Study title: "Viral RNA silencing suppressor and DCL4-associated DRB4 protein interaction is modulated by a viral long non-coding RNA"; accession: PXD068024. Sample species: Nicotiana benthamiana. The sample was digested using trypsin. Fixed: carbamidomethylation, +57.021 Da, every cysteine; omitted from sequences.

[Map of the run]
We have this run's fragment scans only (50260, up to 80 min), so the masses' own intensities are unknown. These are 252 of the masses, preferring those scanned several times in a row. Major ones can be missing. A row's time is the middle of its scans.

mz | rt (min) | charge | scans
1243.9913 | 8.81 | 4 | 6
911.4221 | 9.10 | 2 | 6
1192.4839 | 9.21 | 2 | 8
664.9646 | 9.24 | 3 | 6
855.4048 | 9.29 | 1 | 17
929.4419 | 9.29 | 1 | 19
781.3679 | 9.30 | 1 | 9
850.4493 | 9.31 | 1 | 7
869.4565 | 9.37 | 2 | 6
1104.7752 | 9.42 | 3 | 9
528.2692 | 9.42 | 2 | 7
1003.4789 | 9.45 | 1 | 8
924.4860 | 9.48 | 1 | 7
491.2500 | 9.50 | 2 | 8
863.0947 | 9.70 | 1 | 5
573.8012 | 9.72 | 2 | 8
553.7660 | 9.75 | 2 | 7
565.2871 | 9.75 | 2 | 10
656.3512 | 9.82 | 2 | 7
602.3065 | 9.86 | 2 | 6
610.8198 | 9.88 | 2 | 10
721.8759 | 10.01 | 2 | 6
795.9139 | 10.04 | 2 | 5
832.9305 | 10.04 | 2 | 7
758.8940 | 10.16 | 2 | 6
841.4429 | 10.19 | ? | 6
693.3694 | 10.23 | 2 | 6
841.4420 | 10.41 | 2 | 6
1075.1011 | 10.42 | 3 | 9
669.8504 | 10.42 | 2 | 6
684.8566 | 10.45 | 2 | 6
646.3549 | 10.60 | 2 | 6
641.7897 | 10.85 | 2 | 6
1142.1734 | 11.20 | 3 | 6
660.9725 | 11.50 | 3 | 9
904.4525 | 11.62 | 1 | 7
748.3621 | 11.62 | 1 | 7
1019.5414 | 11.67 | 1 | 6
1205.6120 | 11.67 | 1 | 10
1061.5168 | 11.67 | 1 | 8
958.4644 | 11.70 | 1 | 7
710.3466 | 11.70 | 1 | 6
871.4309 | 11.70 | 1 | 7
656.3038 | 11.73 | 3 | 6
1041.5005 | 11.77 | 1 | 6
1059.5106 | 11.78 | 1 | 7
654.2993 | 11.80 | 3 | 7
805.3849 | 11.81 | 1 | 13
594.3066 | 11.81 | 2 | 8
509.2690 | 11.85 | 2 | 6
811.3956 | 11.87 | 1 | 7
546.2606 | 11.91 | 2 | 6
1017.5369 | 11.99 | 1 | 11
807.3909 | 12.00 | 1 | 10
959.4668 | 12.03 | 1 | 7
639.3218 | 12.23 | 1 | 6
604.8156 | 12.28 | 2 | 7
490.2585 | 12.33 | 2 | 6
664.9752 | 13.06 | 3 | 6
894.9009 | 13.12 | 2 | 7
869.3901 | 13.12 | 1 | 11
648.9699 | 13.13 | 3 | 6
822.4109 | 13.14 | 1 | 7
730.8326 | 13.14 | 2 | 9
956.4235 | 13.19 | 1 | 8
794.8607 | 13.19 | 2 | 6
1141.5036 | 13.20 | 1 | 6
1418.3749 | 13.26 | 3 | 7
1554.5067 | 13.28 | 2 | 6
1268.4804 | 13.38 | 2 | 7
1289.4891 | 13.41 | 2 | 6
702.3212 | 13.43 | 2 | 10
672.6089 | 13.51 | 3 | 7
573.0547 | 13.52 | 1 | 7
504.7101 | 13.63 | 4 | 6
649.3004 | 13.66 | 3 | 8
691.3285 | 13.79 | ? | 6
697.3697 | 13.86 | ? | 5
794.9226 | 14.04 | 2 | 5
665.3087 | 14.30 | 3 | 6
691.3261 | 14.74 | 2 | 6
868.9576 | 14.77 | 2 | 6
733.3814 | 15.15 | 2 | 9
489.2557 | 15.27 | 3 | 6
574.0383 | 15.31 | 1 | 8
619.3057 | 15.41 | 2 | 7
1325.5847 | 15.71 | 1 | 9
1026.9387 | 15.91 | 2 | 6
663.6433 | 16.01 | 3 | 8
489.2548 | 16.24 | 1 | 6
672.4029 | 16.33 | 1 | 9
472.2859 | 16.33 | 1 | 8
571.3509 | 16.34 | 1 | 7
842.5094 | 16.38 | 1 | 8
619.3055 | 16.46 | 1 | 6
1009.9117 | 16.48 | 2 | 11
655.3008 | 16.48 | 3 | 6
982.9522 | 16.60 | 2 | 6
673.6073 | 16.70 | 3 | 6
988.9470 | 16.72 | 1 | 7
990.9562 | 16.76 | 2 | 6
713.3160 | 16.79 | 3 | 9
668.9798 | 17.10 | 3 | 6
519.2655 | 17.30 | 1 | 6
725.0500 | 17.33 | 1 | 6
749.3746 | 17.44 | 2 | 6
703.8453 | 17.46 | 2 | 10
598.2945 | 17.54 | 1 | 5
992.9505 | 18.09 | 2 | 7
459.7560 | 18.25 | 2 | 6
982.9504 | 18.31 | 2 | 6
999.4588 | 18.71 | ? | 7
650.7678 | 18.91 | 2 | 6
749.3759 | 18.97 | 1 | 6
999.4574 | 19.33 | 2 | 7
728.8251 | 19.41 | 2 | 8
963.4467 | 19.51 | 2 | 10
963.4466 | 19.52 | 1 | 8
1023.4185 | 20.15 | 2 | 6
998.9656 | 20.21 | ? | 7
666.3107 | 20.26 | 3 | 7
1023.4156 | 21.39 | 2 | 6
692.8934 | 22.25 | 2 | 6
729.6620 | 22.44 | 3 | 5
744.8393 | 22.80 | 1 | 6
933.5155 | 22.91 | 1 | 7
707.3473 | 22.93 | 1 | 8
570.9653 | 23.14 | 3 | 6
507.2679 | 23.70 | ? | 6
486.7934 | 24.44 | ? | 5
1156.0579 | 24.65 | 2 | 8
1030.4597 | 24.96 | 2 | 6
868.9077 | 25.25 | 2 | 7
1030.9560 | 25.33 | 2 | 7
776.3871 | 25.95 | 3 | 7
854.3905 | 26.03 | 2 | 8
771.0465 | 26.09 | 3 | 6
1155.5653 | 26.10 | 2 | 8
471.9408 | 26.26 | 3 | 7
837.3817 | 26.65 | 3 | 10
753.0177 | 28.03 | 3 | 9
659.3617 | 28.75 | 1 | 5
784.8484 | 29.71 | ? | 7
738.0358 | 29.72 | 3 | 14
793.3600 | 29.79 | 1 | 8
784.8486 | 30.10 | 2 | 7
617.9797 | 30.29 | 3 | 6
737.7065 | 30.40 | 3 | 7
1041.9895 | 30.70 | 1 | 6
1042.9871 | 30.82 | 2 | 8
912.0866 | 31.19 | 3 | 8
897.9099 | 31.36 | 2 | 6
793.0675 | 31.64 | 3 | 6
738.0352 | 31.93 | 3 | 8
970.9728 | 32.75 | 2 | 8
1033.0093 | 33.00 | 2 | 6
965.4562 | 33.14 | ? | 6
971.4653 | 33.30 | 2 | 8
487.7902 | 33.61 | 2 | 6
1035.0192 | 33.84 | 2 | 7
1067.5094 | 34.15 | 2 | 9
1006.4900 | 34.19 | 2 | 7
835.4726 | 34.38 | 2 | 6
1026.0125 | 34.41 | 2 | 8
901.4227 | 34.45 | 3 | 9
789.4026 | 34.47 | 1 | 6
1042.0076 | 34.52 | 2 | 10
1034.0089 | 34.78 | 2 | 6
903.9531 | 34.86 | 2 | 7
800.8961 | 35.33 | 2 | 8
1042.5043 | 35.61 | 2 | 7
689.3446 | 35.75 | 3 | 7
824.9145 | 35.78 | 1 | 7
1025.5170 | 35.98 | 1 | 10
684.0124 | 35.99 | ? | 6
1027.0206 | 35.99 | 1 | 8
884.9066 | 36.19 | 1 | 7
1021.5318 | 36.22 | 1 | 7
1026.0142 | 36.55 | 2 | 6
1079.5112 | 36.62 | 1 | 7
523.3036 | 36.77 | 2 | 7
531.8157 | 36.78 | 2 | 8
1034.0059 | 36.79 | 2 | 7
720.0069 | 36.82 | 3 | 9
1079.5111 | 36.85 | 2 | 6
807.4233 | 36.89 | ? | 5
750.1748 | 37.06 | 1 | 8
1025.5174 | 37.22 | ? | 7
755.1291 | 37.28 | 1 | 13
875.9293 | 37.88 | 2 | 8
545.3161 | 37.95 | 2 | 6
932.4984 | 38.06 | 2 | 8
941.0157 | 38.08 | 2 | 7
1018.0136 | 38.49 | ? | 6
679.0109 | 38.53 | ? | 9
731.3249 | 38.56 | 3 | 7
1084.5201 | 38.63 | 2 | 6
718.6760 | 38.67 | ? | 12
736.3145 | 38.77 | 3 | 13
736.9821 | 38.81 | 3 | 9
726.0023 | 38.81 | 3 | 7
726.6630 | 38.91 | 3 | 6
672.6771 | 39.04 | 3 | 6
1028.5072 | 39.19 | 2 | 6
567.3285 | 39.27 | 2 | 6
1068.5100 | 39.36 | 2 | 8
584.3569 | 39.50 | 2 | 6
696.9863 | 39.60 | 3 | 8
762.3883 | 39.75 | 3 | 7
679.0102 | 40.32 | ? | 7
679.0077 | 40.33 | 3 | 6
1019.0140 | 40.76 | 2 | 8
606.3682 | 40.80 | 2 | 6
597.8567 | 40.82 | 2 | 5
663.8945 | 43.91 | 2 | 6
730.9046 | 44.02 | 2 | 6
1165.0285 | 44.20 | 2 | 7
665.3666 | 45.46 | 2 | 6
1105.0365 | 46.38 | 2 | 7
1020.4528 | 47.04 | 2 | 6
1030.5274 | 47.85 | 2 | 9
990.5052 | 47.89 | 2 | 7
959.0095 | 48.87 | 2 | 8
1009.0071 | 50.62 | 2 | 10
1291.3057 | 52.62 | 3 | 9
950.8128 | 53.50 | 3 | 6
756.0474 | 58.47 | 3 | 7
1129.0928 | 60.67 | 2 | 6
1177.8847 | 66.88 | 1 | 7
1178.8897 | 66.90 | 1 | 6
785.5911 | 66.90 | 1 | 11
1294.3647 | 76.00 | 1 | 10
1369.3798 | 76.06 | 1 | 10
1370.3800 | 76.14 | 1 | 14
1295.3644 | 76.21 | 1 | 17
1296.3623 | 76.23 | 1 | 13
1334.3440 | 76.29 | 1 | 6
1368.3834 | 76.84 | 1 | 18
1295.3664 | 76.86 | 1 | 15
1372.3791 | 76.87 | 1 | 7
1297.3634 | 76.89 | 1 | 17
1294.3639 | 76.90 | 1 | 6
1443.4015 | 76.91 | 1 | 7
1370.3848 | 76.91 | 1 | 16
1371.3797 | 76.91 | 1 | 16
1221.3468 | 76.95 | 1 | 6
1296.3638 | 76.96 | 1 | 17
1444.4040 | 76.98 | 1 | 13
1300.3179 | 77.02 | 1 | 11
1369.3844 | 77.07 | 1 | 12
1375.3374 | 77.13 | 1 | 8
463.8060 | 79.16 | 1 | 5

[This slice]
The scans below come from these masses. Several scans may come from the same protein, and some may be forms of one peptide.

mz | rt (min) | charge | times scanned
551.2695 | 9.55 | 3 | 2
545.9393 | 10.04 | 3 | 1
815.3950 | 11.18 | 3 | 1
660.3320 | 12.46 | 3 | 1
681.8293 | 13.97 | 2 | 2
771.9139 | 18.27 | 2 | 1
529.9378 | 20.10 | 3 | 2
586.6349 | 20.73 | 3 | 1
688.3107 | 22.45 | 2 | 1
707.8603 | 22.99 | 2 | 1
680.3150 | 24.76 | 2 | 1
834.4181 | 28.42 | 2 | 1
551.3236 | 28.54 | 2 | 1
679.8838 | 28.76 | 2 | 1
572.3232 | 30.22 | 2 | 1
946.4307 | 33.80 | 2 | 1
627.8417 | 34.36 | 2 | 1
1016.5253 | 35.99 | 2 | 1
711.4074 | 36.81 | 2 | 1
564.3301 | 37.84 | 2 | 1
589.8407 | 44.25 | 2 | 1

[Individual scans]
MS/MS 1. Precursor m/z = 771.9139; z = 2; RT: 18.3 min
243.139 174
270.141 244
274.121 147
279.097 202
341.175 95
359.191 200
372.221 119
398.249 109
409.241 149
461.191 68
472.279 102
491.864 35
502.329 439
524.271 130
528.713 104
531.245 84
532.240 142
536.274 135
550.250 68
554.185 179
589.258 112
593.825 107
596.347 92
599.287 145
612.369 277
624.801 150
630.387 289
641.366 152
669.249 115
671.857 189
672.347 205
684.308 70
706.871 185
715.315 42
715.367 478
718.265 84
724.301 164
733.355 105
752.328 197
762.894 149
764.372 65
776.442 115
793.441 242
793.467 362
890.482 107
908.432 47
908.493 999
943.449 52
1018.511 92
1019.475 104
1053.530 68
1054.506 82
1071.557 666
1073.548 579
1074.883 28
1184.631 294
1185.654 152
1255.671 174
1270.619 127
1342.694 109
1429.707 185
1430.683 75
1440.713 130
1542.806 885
Call: ISSALYDYQLNKK
Estimated confidence: 99%
Marked peaks: 270.141 b3-H2O; 279.097 int. YD; 359.191 b4; 372.221 y3-NH3; 472.279 b5; 502.329 y4; 536.274 y8 2+; 630.387 y5; 671.857 y11 2+; 715.367 y12 2+; 762.894 prec-H2O 2+; 776.442 y6-NH3; 793.467 y6; 890.482 y7-H2O; 908.493 y7; 1053.530 y8-H2O; 1054.506 y8-NH3; 1071.557 y8; 1184.631 y9; 1255.671 y10; 1342.694 y11; 1429.707 y12; 1542.806 prec

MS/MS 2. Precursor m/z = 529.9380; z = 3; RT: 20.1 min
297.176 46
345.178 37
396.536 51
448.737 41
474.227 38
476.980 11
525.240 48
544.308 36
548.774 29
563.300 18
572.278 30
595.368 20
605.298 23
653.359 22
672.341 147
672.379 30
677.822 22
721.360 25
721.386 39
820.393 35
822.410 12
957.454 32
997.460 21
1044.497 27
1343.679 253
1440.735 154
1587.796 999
Call: FPSLVSHQESLESK
Estimated confidence: 99%
Marked peaks: 345.178 y3-H2O; 448.737 b8 2+; 544.308 b5; 563.300 y5; 572.278 y10 2+; 672.341 y12 2+; 677.822 b12 2+; 721.360 b13 2+; 820.393 y7; 957.454 y8; 1044.497 y9; 1343.679 y12; 1440.735 y13; 1587.796 prec

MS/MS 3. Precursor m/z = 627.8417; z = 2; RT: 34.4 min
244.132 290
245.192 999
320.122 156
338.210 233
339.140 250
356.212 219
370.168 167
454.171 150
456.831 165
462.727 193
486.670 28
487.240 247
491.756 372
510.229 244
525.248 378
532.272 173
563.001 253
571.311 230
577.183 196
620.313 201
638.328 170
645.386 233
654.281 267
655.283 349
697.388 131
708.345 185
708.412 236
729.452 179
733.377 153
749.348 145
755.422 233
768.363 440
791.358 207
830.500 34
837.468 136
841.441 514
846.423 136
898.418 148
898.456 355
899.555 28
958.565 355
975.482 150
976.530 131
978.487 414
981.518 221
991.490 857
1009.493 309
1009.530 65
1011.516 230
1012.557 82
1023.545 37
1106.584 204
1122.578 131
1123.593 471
Call: unknown

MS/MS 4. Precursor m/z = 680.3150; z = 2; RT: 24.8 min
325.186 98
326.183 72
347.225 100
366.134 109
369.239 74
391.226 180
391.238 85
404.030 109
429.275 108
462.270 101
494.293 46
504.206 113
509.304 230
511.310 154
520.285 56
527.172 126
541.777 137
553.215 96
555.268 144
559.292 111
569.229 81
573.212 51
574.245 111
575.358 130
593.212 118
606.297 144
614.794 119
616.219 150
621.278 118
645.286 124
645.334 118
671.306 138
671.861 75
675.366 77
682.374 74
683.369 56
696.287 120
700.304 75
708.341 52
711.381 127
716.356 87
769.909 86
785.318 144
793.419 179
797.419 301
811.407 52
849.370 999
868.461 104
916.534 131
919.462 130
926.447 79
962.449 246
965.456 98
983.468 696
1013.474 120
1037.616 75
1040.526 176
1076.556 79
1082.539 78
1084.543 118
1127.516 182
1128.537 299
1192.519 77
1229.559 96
Call: MTSGDASFTAPFK
Estimated confidence: 99%
Marked peaks: 391.238 y3; 462.270 y4; 555.268 y11-H2O 2+; 614.794 y12 2+; 671.306 prec-H2O 2+; 797.419 y7; 868.461 y8; 965.456 y9-H2O; 983.468 y9; 1127.516 y11

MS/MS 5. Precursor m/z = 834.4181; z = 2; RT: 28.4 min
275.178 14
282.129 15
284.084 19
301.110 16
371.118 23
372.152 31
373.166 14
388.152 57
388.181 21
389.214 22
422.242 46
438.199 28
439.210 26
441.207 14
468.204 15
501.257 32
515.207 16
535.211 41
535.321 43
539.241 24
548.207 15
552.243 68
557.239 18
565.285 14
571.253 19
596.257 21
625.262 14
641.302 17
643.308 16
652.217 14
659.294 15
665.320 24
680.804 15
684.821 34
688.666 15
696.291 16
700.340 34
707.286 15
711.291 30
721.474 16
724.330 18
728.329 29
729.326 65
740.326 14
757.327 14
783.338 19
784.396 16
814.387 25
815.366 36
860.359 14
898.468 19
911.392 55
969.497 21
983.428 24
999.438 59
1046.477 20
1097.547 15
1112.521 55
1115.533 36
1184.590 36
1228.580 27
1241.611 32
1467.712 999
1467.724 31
Call: TVPEGSQAAEYLFQK
Estimated confidence: 99%
Marked peaks: 389.214 int. LFQ; 422.242 y3; 535.321 y4; 898.468 y7; 969.497 y8; 1097.547 y9; 1184.590 y10; 1228.580 b12-H2O; 1241.611 y11; 1467.712 y13

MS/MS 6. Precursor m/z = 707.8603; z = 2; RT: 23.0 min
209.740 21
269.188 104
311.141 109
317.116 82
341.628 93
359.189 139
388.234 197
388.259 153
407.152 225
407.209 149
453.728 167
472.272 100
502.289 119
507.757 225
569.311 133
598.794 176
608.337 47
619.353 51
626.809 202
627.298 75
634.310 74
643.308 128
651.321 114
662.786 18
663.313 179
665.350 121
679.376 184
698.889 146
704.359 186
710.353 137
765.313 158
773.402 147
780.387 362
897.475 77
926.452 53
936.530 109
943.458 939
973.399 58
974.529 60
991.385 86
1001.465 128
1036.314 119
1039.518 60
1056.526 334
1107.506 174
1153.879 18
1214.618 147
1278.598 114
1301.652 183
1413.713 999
Against scan 1, this peptide measures about 128.11 Da lighter. Recurring here: that scan's b4 and b5. Moved by the same mass: scan 1's y5 to 502.289 (y4 here), y6 to 665.350 (y5 here), y7 to 780.387 (y6 here), y8 to 943.458 (y7 here), y9 to 1056.526 (y8 here).
Call: ISSALYDYQLNK
Estimated confidence: 99%
Marked peaks: 359.189 b4; 407.152 int. DYQ; 472.272 b5; 502.289 y4; 598.794 y10-H2O 2+; 651.321 y11 2+; 665.350 y5; 780.387 y6; 943.458 y7; 1039.518 y8-NH3; 1056.526 y8; 1214.618 y10; 1301.652 y11

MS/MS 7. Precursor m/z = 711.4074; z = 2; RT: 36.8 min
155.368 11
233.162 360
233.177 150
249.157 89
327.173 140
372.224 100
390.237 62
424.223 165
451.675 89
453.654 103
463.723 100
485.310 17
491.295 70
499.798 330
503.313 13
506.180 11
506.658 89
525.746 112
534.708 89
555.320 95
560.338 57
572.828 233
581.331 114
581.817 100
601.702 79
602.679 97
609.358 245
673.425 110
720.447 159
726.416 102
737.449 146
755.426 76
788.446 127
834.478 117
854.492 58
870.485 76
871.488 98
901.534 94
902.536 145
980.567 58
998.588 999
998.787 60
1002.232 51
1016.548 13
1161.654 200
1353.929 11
Call: FLYPLDIGIKDK
Estimated confidence: 99%
Marked peaks: 233.162 a2; 372.224 y3-H2O; 390.237 y3; 424.223 b3; 485.310 y4-H2O; 499.798 y9 2+; 503.313 y4; 560.338 y5; 581.331 y10 2+; 609.358 int. PLDIGI; 673.425 y6; 788.446 y7; 901.534 y8; 980.567 y9-H2O; 998.588 y9; 1161.654 y10

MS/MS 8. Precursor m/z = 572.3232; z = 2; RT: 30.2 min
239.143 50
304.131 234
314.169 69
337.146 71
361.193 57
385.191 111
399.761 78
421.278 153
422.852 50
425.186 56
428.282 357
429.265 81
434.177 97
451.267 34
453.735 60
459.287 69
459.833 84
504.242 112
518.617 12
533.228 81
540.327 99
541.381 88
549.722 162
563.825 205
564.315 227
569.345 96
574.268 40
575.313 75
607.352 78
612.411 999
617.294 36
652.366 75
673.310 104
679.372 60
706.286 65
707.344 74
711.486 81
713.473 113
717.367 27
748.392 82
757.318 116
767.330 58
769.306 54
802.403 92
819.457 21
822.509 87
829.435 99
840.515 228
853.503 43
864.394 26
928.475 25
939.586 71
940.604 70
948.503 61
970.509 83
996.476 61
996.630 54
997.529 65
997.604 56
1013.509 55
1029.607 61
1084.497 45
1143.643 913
Call: M(+15.99)GVEVALPLAK
Estimated confidence: 99%
Marked peaks: 304.131 b3; 428.282 y4; 540.327 prec-CH4SO 2+; 541.381 y5; 612.411 y6; 652.366 b7-CH4SO; 711.486 y7; 822.509 y8-H2O; 840.515 y8; 939.586 y9; 997.529 b10; 1143.643 prec

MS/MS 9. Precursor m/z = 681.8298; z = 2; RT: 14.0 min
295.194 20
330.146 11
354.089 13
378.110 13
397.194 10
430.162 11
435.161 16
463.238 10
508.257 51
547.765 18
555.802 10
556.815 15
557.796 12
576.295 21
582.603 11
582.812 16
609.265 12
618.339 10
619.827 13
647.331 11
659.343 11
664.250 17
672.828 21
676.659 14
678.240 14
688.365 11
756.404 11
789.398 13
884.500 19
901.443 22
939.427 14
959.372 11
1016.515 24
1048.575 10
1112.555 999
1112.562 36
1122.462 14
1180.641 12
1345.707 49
Call: YSPPETEEIAAR
Estimated confidence: 90%
Marked peaks: 330.146 b3-H2O; 508.257 y9 2+; 672.828 prec-H2O 2+; 688.365 y6; 789.398 y7; 901.443 y8-NH3; 1112.555 y10

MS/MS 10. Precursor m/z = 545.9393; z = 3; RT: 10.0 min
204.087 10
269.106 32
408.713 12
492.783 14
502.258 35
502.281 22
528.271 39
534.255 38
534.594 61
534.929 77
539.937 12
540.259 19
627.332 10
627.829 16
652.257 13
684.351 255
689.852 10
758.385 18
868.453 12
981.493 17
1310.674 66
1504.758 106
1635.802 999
Call: MHGGGPDVTAGRPLDR
Estimated confidence: 90%
Marked peaks: 269.106 b2; 492.783 y9 2+; 502.258 y15 3+; 539.937 prec-H2O 3+; 540.259 prec-NH3 3+; 627.332 y12 2+; 652.257 b7; 684.351 y14 2+; 868.453 y8-NH3; 1310.674 y13; 1504.758 y15; 1635.802 prec

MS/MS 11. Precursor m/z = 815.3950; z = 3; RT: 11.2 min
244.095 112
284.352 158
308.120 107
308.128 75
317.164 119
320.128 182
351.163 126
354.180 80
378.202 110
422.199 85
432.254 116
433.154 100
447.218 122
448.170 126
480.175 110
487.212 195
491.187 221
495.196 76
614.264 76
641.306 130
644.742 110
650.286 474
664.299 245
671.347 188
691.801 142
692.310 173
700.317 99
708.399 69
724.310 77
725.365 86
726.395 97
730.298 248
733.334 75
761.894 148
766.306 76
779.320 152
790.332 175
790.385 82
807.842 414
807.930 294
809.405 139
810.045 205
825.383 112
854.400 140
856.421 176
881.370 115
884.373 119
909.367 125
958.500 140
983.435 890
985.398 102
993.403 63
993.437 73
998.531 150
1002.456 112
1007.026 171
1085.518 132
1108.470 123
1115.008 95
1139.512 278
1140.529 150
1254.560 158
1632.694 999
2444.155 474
Call: DKIAAIAKSYGADGVEYSEQAEK via the M+1 peak
Estimated confidence: 45%
Marked peaks: 244.095 int. GAD; 691.801 y13 2+; 807.842 y15-H2O 2+; 809.405 prec-NH3 3+; 854.400 y7; 983.435 y8; 1139.512 y10; 1140.529 b22-NH3 2+; 1254.560 y11; 1632.694 y15

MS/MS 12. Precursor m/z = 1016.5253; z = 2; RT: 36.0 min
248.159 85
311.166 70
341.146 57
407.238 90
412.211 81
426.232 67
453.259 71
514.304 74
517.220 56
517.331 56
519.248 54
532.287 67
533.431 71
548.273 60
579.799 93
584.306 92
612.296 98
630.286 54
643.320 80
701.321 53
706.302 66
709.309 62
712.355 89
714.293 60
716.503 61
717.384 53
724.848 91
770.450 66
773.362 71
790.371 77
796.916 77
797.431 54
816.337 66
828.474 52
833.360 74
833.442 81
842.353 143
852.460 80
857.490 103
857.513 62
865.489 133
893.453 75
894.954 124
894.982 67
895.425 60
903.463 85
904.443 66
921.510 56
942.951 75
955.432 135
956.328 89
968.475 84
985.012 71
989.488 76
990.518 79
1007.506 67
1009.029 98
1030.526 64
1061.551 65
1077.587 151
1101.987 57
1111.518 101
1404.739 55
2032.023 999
Call: unassigned

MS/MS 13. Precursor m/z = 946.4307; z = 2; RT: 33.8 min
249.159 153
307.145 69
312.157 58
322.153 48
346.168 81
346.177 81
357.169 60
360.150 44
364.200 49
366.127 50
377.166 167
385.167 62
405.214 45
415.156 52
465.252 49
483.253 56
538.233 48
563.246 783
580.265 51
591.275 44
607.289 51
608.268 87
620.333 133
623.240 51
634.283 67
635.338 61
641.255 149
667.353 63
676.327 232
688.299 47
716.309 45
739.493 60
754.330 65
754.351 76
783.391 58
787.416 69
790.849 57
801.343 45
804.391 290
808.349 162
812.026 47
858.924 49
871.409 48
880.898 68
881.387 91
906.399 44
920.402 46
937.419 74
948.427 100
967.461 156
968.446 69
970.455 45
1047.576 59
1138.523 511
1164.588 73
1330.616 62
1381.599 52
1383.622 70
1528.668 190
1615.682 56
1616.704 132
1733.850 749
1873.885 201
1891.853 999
Call: IYSFNEGNYQLWDDK
Estimated confidence: 99%
Marked peaks: 249.159 a2; 346.177 b3-H2O; 377.166 y3; 405.214 int. YQL; 415.156 int. NEGN; 563.246 y4; 607.289 b5-H2O; 608.268 b5-NH3; 634.283 y10 2+; 676.327 y5; 754.351 b6; 804.391 y6; 808.349 y13 2+; 880.898 y14-H2O 2+; 881.387 y14-NH3 2+; 937.419 prec-H2O 2+; 967.461 y7; 1138.523 y9; 1381.599 y11; 1528.668 y12; 1615.682 y13; 1891.853 prec

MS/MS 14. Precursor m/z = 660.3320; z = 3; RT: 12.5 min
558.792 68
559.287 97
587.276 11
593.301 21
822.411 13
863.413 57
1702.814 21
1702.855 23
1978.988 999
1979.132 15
Call: YIDDLKDPGPSGKPYSAR
Estimated confidence: 60%
Marked peaks: 558.792 y11 2+; 593.301 y5; 863.413 b7; 1702.855 y16; 1978.988 prec

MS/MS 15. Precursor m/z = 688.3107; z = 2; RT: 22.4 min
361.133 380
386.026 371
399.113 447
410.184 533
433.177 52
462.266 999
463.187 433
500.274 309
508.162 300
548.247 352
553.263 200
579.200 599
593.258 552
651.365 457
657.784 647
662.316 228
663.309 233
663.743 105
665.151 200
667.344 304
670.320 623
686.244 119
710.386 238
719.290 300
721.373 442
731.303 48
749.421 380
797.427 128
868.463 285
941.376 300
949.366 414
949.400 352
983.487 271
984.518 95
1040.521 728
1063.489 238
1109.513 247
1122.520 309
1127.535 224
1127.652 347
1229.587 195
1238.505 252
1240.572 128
Relative to scan 4, the neutral mass is about 15.99 Da heavier. Shared peaks include that scan's y4, y7, y8, y9 and y11.
Call: M(+15.99)TSGDASFTAPFK
Estimated confidence: 99%
Marked peaks: 361.133 int. TSGD; 462.266 y4; 508.162 b5; 579.200 b6; 710.386 y6; 797.427 y7; 868.463 y8; 983.487 y9; 1040.521 y10; 1109.513 y11-H2O; 1127.535 y11

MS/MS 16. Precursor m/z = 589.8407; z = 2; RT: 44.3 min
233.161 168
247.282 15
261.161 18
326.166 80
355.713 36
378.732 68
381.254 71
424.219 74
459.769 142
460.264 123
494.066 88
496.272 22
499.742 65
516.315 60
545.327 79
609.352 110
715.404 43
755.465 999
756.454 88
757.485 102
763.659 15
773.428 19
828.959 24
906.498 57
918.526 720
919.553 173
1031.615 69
Compared with scan 7, the neutral mass is about 243.13 Da lighter. Recurring here: scan 7's b3. Shifted by that mass, divided by the ion's charge: that scan's y9 to 755.465 (y7 here), y10 to 918.526 (y8 here), y10 2+ to 459.769 (y8 2+ here).
Call: FLYPLDIGIK
Estimated confidence: 90%
Marked peaks: 233.161 a2; 261.161 b2; 424.219 b3; 459.769 y8 2+; 516.315 y9 2+; 545.327 y5; 755.465 y7; 918.526 y8; 1031.615 y9

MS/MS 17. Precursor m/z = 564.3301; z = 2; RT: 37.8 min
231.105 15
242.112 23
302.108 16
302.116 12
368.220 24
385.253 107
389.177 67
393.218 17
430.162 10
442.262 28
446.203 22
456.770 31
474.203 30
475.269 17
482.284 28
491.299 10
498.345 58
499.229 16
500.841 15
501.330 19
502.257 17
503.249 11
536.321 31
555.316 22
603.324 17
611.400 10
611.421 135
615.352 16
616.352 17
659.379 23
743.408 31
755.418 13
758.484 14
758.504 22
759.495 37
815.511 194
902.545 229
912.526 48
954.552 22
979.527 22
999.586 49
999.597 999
Call: GAPSGFILPIR
Estimated confidence: 99%
Marked peaks: 242.112 int. PSG; 385.253 y3; 491.299 y9-H2O 2+; 498.345 y4; 499.229 b6-H2O; 611.421 y5; 615.352 int. PSGFIL; 743.408 b8; 758.484 y6; 815.511 y7; 902.545 y8; 999.597 y9

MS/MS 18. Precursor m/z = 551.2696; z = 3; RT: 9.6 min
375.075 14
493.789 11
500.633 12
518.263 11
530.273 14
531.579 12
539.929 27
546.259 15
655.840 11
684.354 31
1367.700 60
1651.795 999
Call: M(+15.99)HGGGPDVTAGRPLDR
Estimated confidence: 60%
Marked peaks: 655.840 y13 2+; 684.354 y14 2+; 1367.700 y14; 1651.795 prec

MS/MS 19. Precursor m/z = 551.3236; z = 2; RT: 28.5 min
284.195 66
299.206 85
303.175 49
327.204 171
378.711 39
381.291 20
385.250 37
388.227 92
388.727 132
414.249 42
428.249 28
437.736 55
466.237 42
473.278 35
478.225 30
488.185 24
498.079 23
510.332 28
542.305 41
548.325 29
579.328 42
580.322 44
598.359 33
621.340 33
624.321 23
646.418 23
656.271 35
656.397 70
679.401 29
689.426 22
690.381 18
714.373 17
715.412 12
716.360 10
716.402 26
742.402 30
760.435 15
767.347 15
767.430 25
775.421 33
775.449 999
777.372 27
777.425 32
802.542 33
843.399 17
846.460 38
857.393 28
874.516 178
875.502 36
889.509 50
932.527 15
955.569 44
Call: GGIVPVIYQR
Estimated confidence: 50%
Not ruled out: GGIVPVLYQR [50%]
Leucine and isoleucine cannot be told apart here.
Marked peaks (best match): 299.206 a4; 303.175 y2; 327.204 b4; 388.227 y6 2+; 466.237 y3; 473.278 int. PVIY; 579.328 y4; 775.449 y6; 874.516 y7

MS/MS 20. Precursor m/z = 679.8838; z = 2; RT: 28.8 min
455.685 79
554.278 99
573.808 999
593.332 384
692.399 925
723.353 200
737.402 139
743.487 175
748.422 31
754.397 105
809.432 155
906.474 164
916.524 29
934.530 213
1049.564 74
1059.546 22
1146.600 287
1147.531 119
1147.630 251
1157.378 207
Call: LVPDEIVVTM(+15.99)VK
Estimated confidence: 99%
Marked peaks: 554.278 b5; 573.808 y10 2+; 593.332 y5; 692.399 y6; 748.422 b7-H2O; 916.524 y8-H2O; 934.530 y8; 1049.564 y9; 1146.600 y10

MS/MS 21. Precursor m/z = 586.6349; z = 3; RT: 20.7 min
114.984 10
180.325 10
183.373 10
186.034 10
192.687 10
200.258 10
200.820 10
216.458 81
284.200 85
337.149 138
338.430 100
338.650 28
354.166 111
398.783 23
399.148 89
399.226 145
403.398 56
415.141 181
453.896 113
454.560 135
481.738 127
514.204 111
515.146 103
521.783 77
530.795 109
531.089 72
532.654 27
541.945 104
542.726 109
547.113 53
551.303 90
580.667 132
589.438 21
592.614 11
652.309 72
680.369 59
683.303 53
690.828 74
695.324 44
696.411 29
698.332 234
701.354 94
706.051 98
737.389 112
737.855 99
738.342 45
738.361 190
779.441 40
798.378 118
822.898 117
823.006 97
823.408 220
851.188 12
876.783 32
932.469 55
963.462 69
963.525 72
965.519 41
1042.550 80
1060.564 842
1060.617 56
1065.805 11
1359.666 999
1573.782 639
Call: IAVDPSDPPSVEKFEK
Estimated confidence: 99%
Marked peaks: 284.200 b3; 399.226 b4; 521.783 y9-H2O 2+; 530.795 y9 2+; 680.369 y5; 698.332 b7; 737.855 y13 2+; 779.441 y6; 822.898 y15 2+; 963.525 y8; 1042.550 y9-H2O; 1060.564 y9; 1359.666 y12; 1573.782 y14

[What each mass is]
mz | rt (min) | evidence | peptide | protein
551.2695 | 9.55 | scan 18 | M(+15.99)HGGGPDVTAGRPLDR (uncertain) | Formate--tetrahydrofolate ligase (A0A1U7WVD5), if the peptide is right
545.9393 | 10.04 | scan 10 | MHGGGPDVTAGRPLDR | Formate--tetrahydrofolate ligase (A0A1U7WVD5)
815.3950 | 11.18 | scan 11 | DKIAAIAKSYGADGVEYSEQAEK via the M+1 peak (only a guess) | Formate--tetrahydrofolate ligase (A0A1U7WVD5), if the peptide is right
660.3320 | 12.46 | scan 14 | YIDDLKDPGPSGKPYSAR (uncertain) | fructose-bisphosphatase (A0A1U7WV18), if the peptide is right
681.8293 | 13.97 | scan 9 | YSPPETEEIAAR | adenylate kinase (A0A1U7V1A0)
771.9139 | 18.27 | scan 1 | ISSALYDYQLNKK | accD
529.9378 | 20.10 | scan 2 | FPSLVSHQESLESK | Ribosomal protein (A0A1U7YSZ6)
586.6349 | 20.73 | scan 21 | IAVDPSDPPSVEKFEK | Probable esterase KAI2 (A0A1U7XLU7)
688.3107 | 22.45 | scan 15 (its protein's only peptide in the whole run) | M(+15.99)TSGDASFTAPFK | Probable protein arginine N-methyltransferase 1.2 (A0A1S3Y446) (rests on one peptide)
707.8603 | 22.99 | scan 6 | ISSALYDYQLNK | accD
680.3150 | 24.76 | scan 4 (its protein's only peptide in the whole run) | MTSGDASFTAPFK | Probable protein arginine N-methyltransferase 1.2 (A0A1S3Y446) (rests on one peptide)
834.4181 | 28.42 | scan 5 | TVPEGSQAAEYLFQK | accD
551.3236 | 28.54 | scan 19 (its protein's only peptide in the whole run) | GGIVPVIYQR (I or L uncertain) | Expansin (A0A1U7XEL1) (rests on one peptide)
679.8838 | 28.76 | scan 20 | LVPDEIVVTM(+15.99)VK | adenylate kinase (A0A1U7V1A0)
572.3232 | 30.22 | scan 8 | M(+15.99)GVEVALPLAK | Probable esterase KAI2 (A0A1U7XLU7)
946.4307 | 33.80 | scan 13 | IYSFNEGNYQLWDDK | fructose-bisphosphatase (A0A1U7WV18)
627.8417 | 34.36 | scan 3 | unassigned | -
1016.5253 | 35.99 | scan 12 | unassigned | -
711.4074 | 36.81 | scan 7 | FLYPLDIGIKDK | Formate--tetrahydrofolate ligase (A0A1U7WVD5)
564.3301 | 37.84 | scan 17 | GAPSGFILPIR | Formate--tetrahydrofolate ligase (A0A1U7WVD5)
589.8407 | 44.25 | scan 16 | FLYPLDIGIK | Formate--tetrahydrofolate ligase (A0A1U7WVD5)

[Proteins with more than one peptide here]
- Scans 1, 5 and 6: 3 peptides of Acetyl-coenzyme A carboxylase carboxyl transferase subunit beta, chloroplastic (accD, Q3C1J3, Nicotiana sylvestris). These scans cover residues 384-396 and 445-459 of its 495 residues.
- Scans 7, 10, 16 and 17: 4 peptides of Formate--tetrahydrofolate ligase (LOC104227962, A0A1U7WVD5, Nicotiana sylvestris). These scans cover residues 367-382, 476-487 and 540-550 of its 596 residues. Scans 11 and 18 may belong here too.
- Scans 8 and 21: 2 peptides of Probable esterase KAI2 (LOC104239951, A0A1U7XLU7, Nicotiana sylvestris). These scans cover residues 166-181 and 186-196 of its 271 residues.
- Scans 9 and 20: 2 peptides of adenylate kinase (LOC104211400, A0A1U7V1A0, Nicotiana sylvestris). These scans cover residues 137-148 and 217-228 of its 298 residues.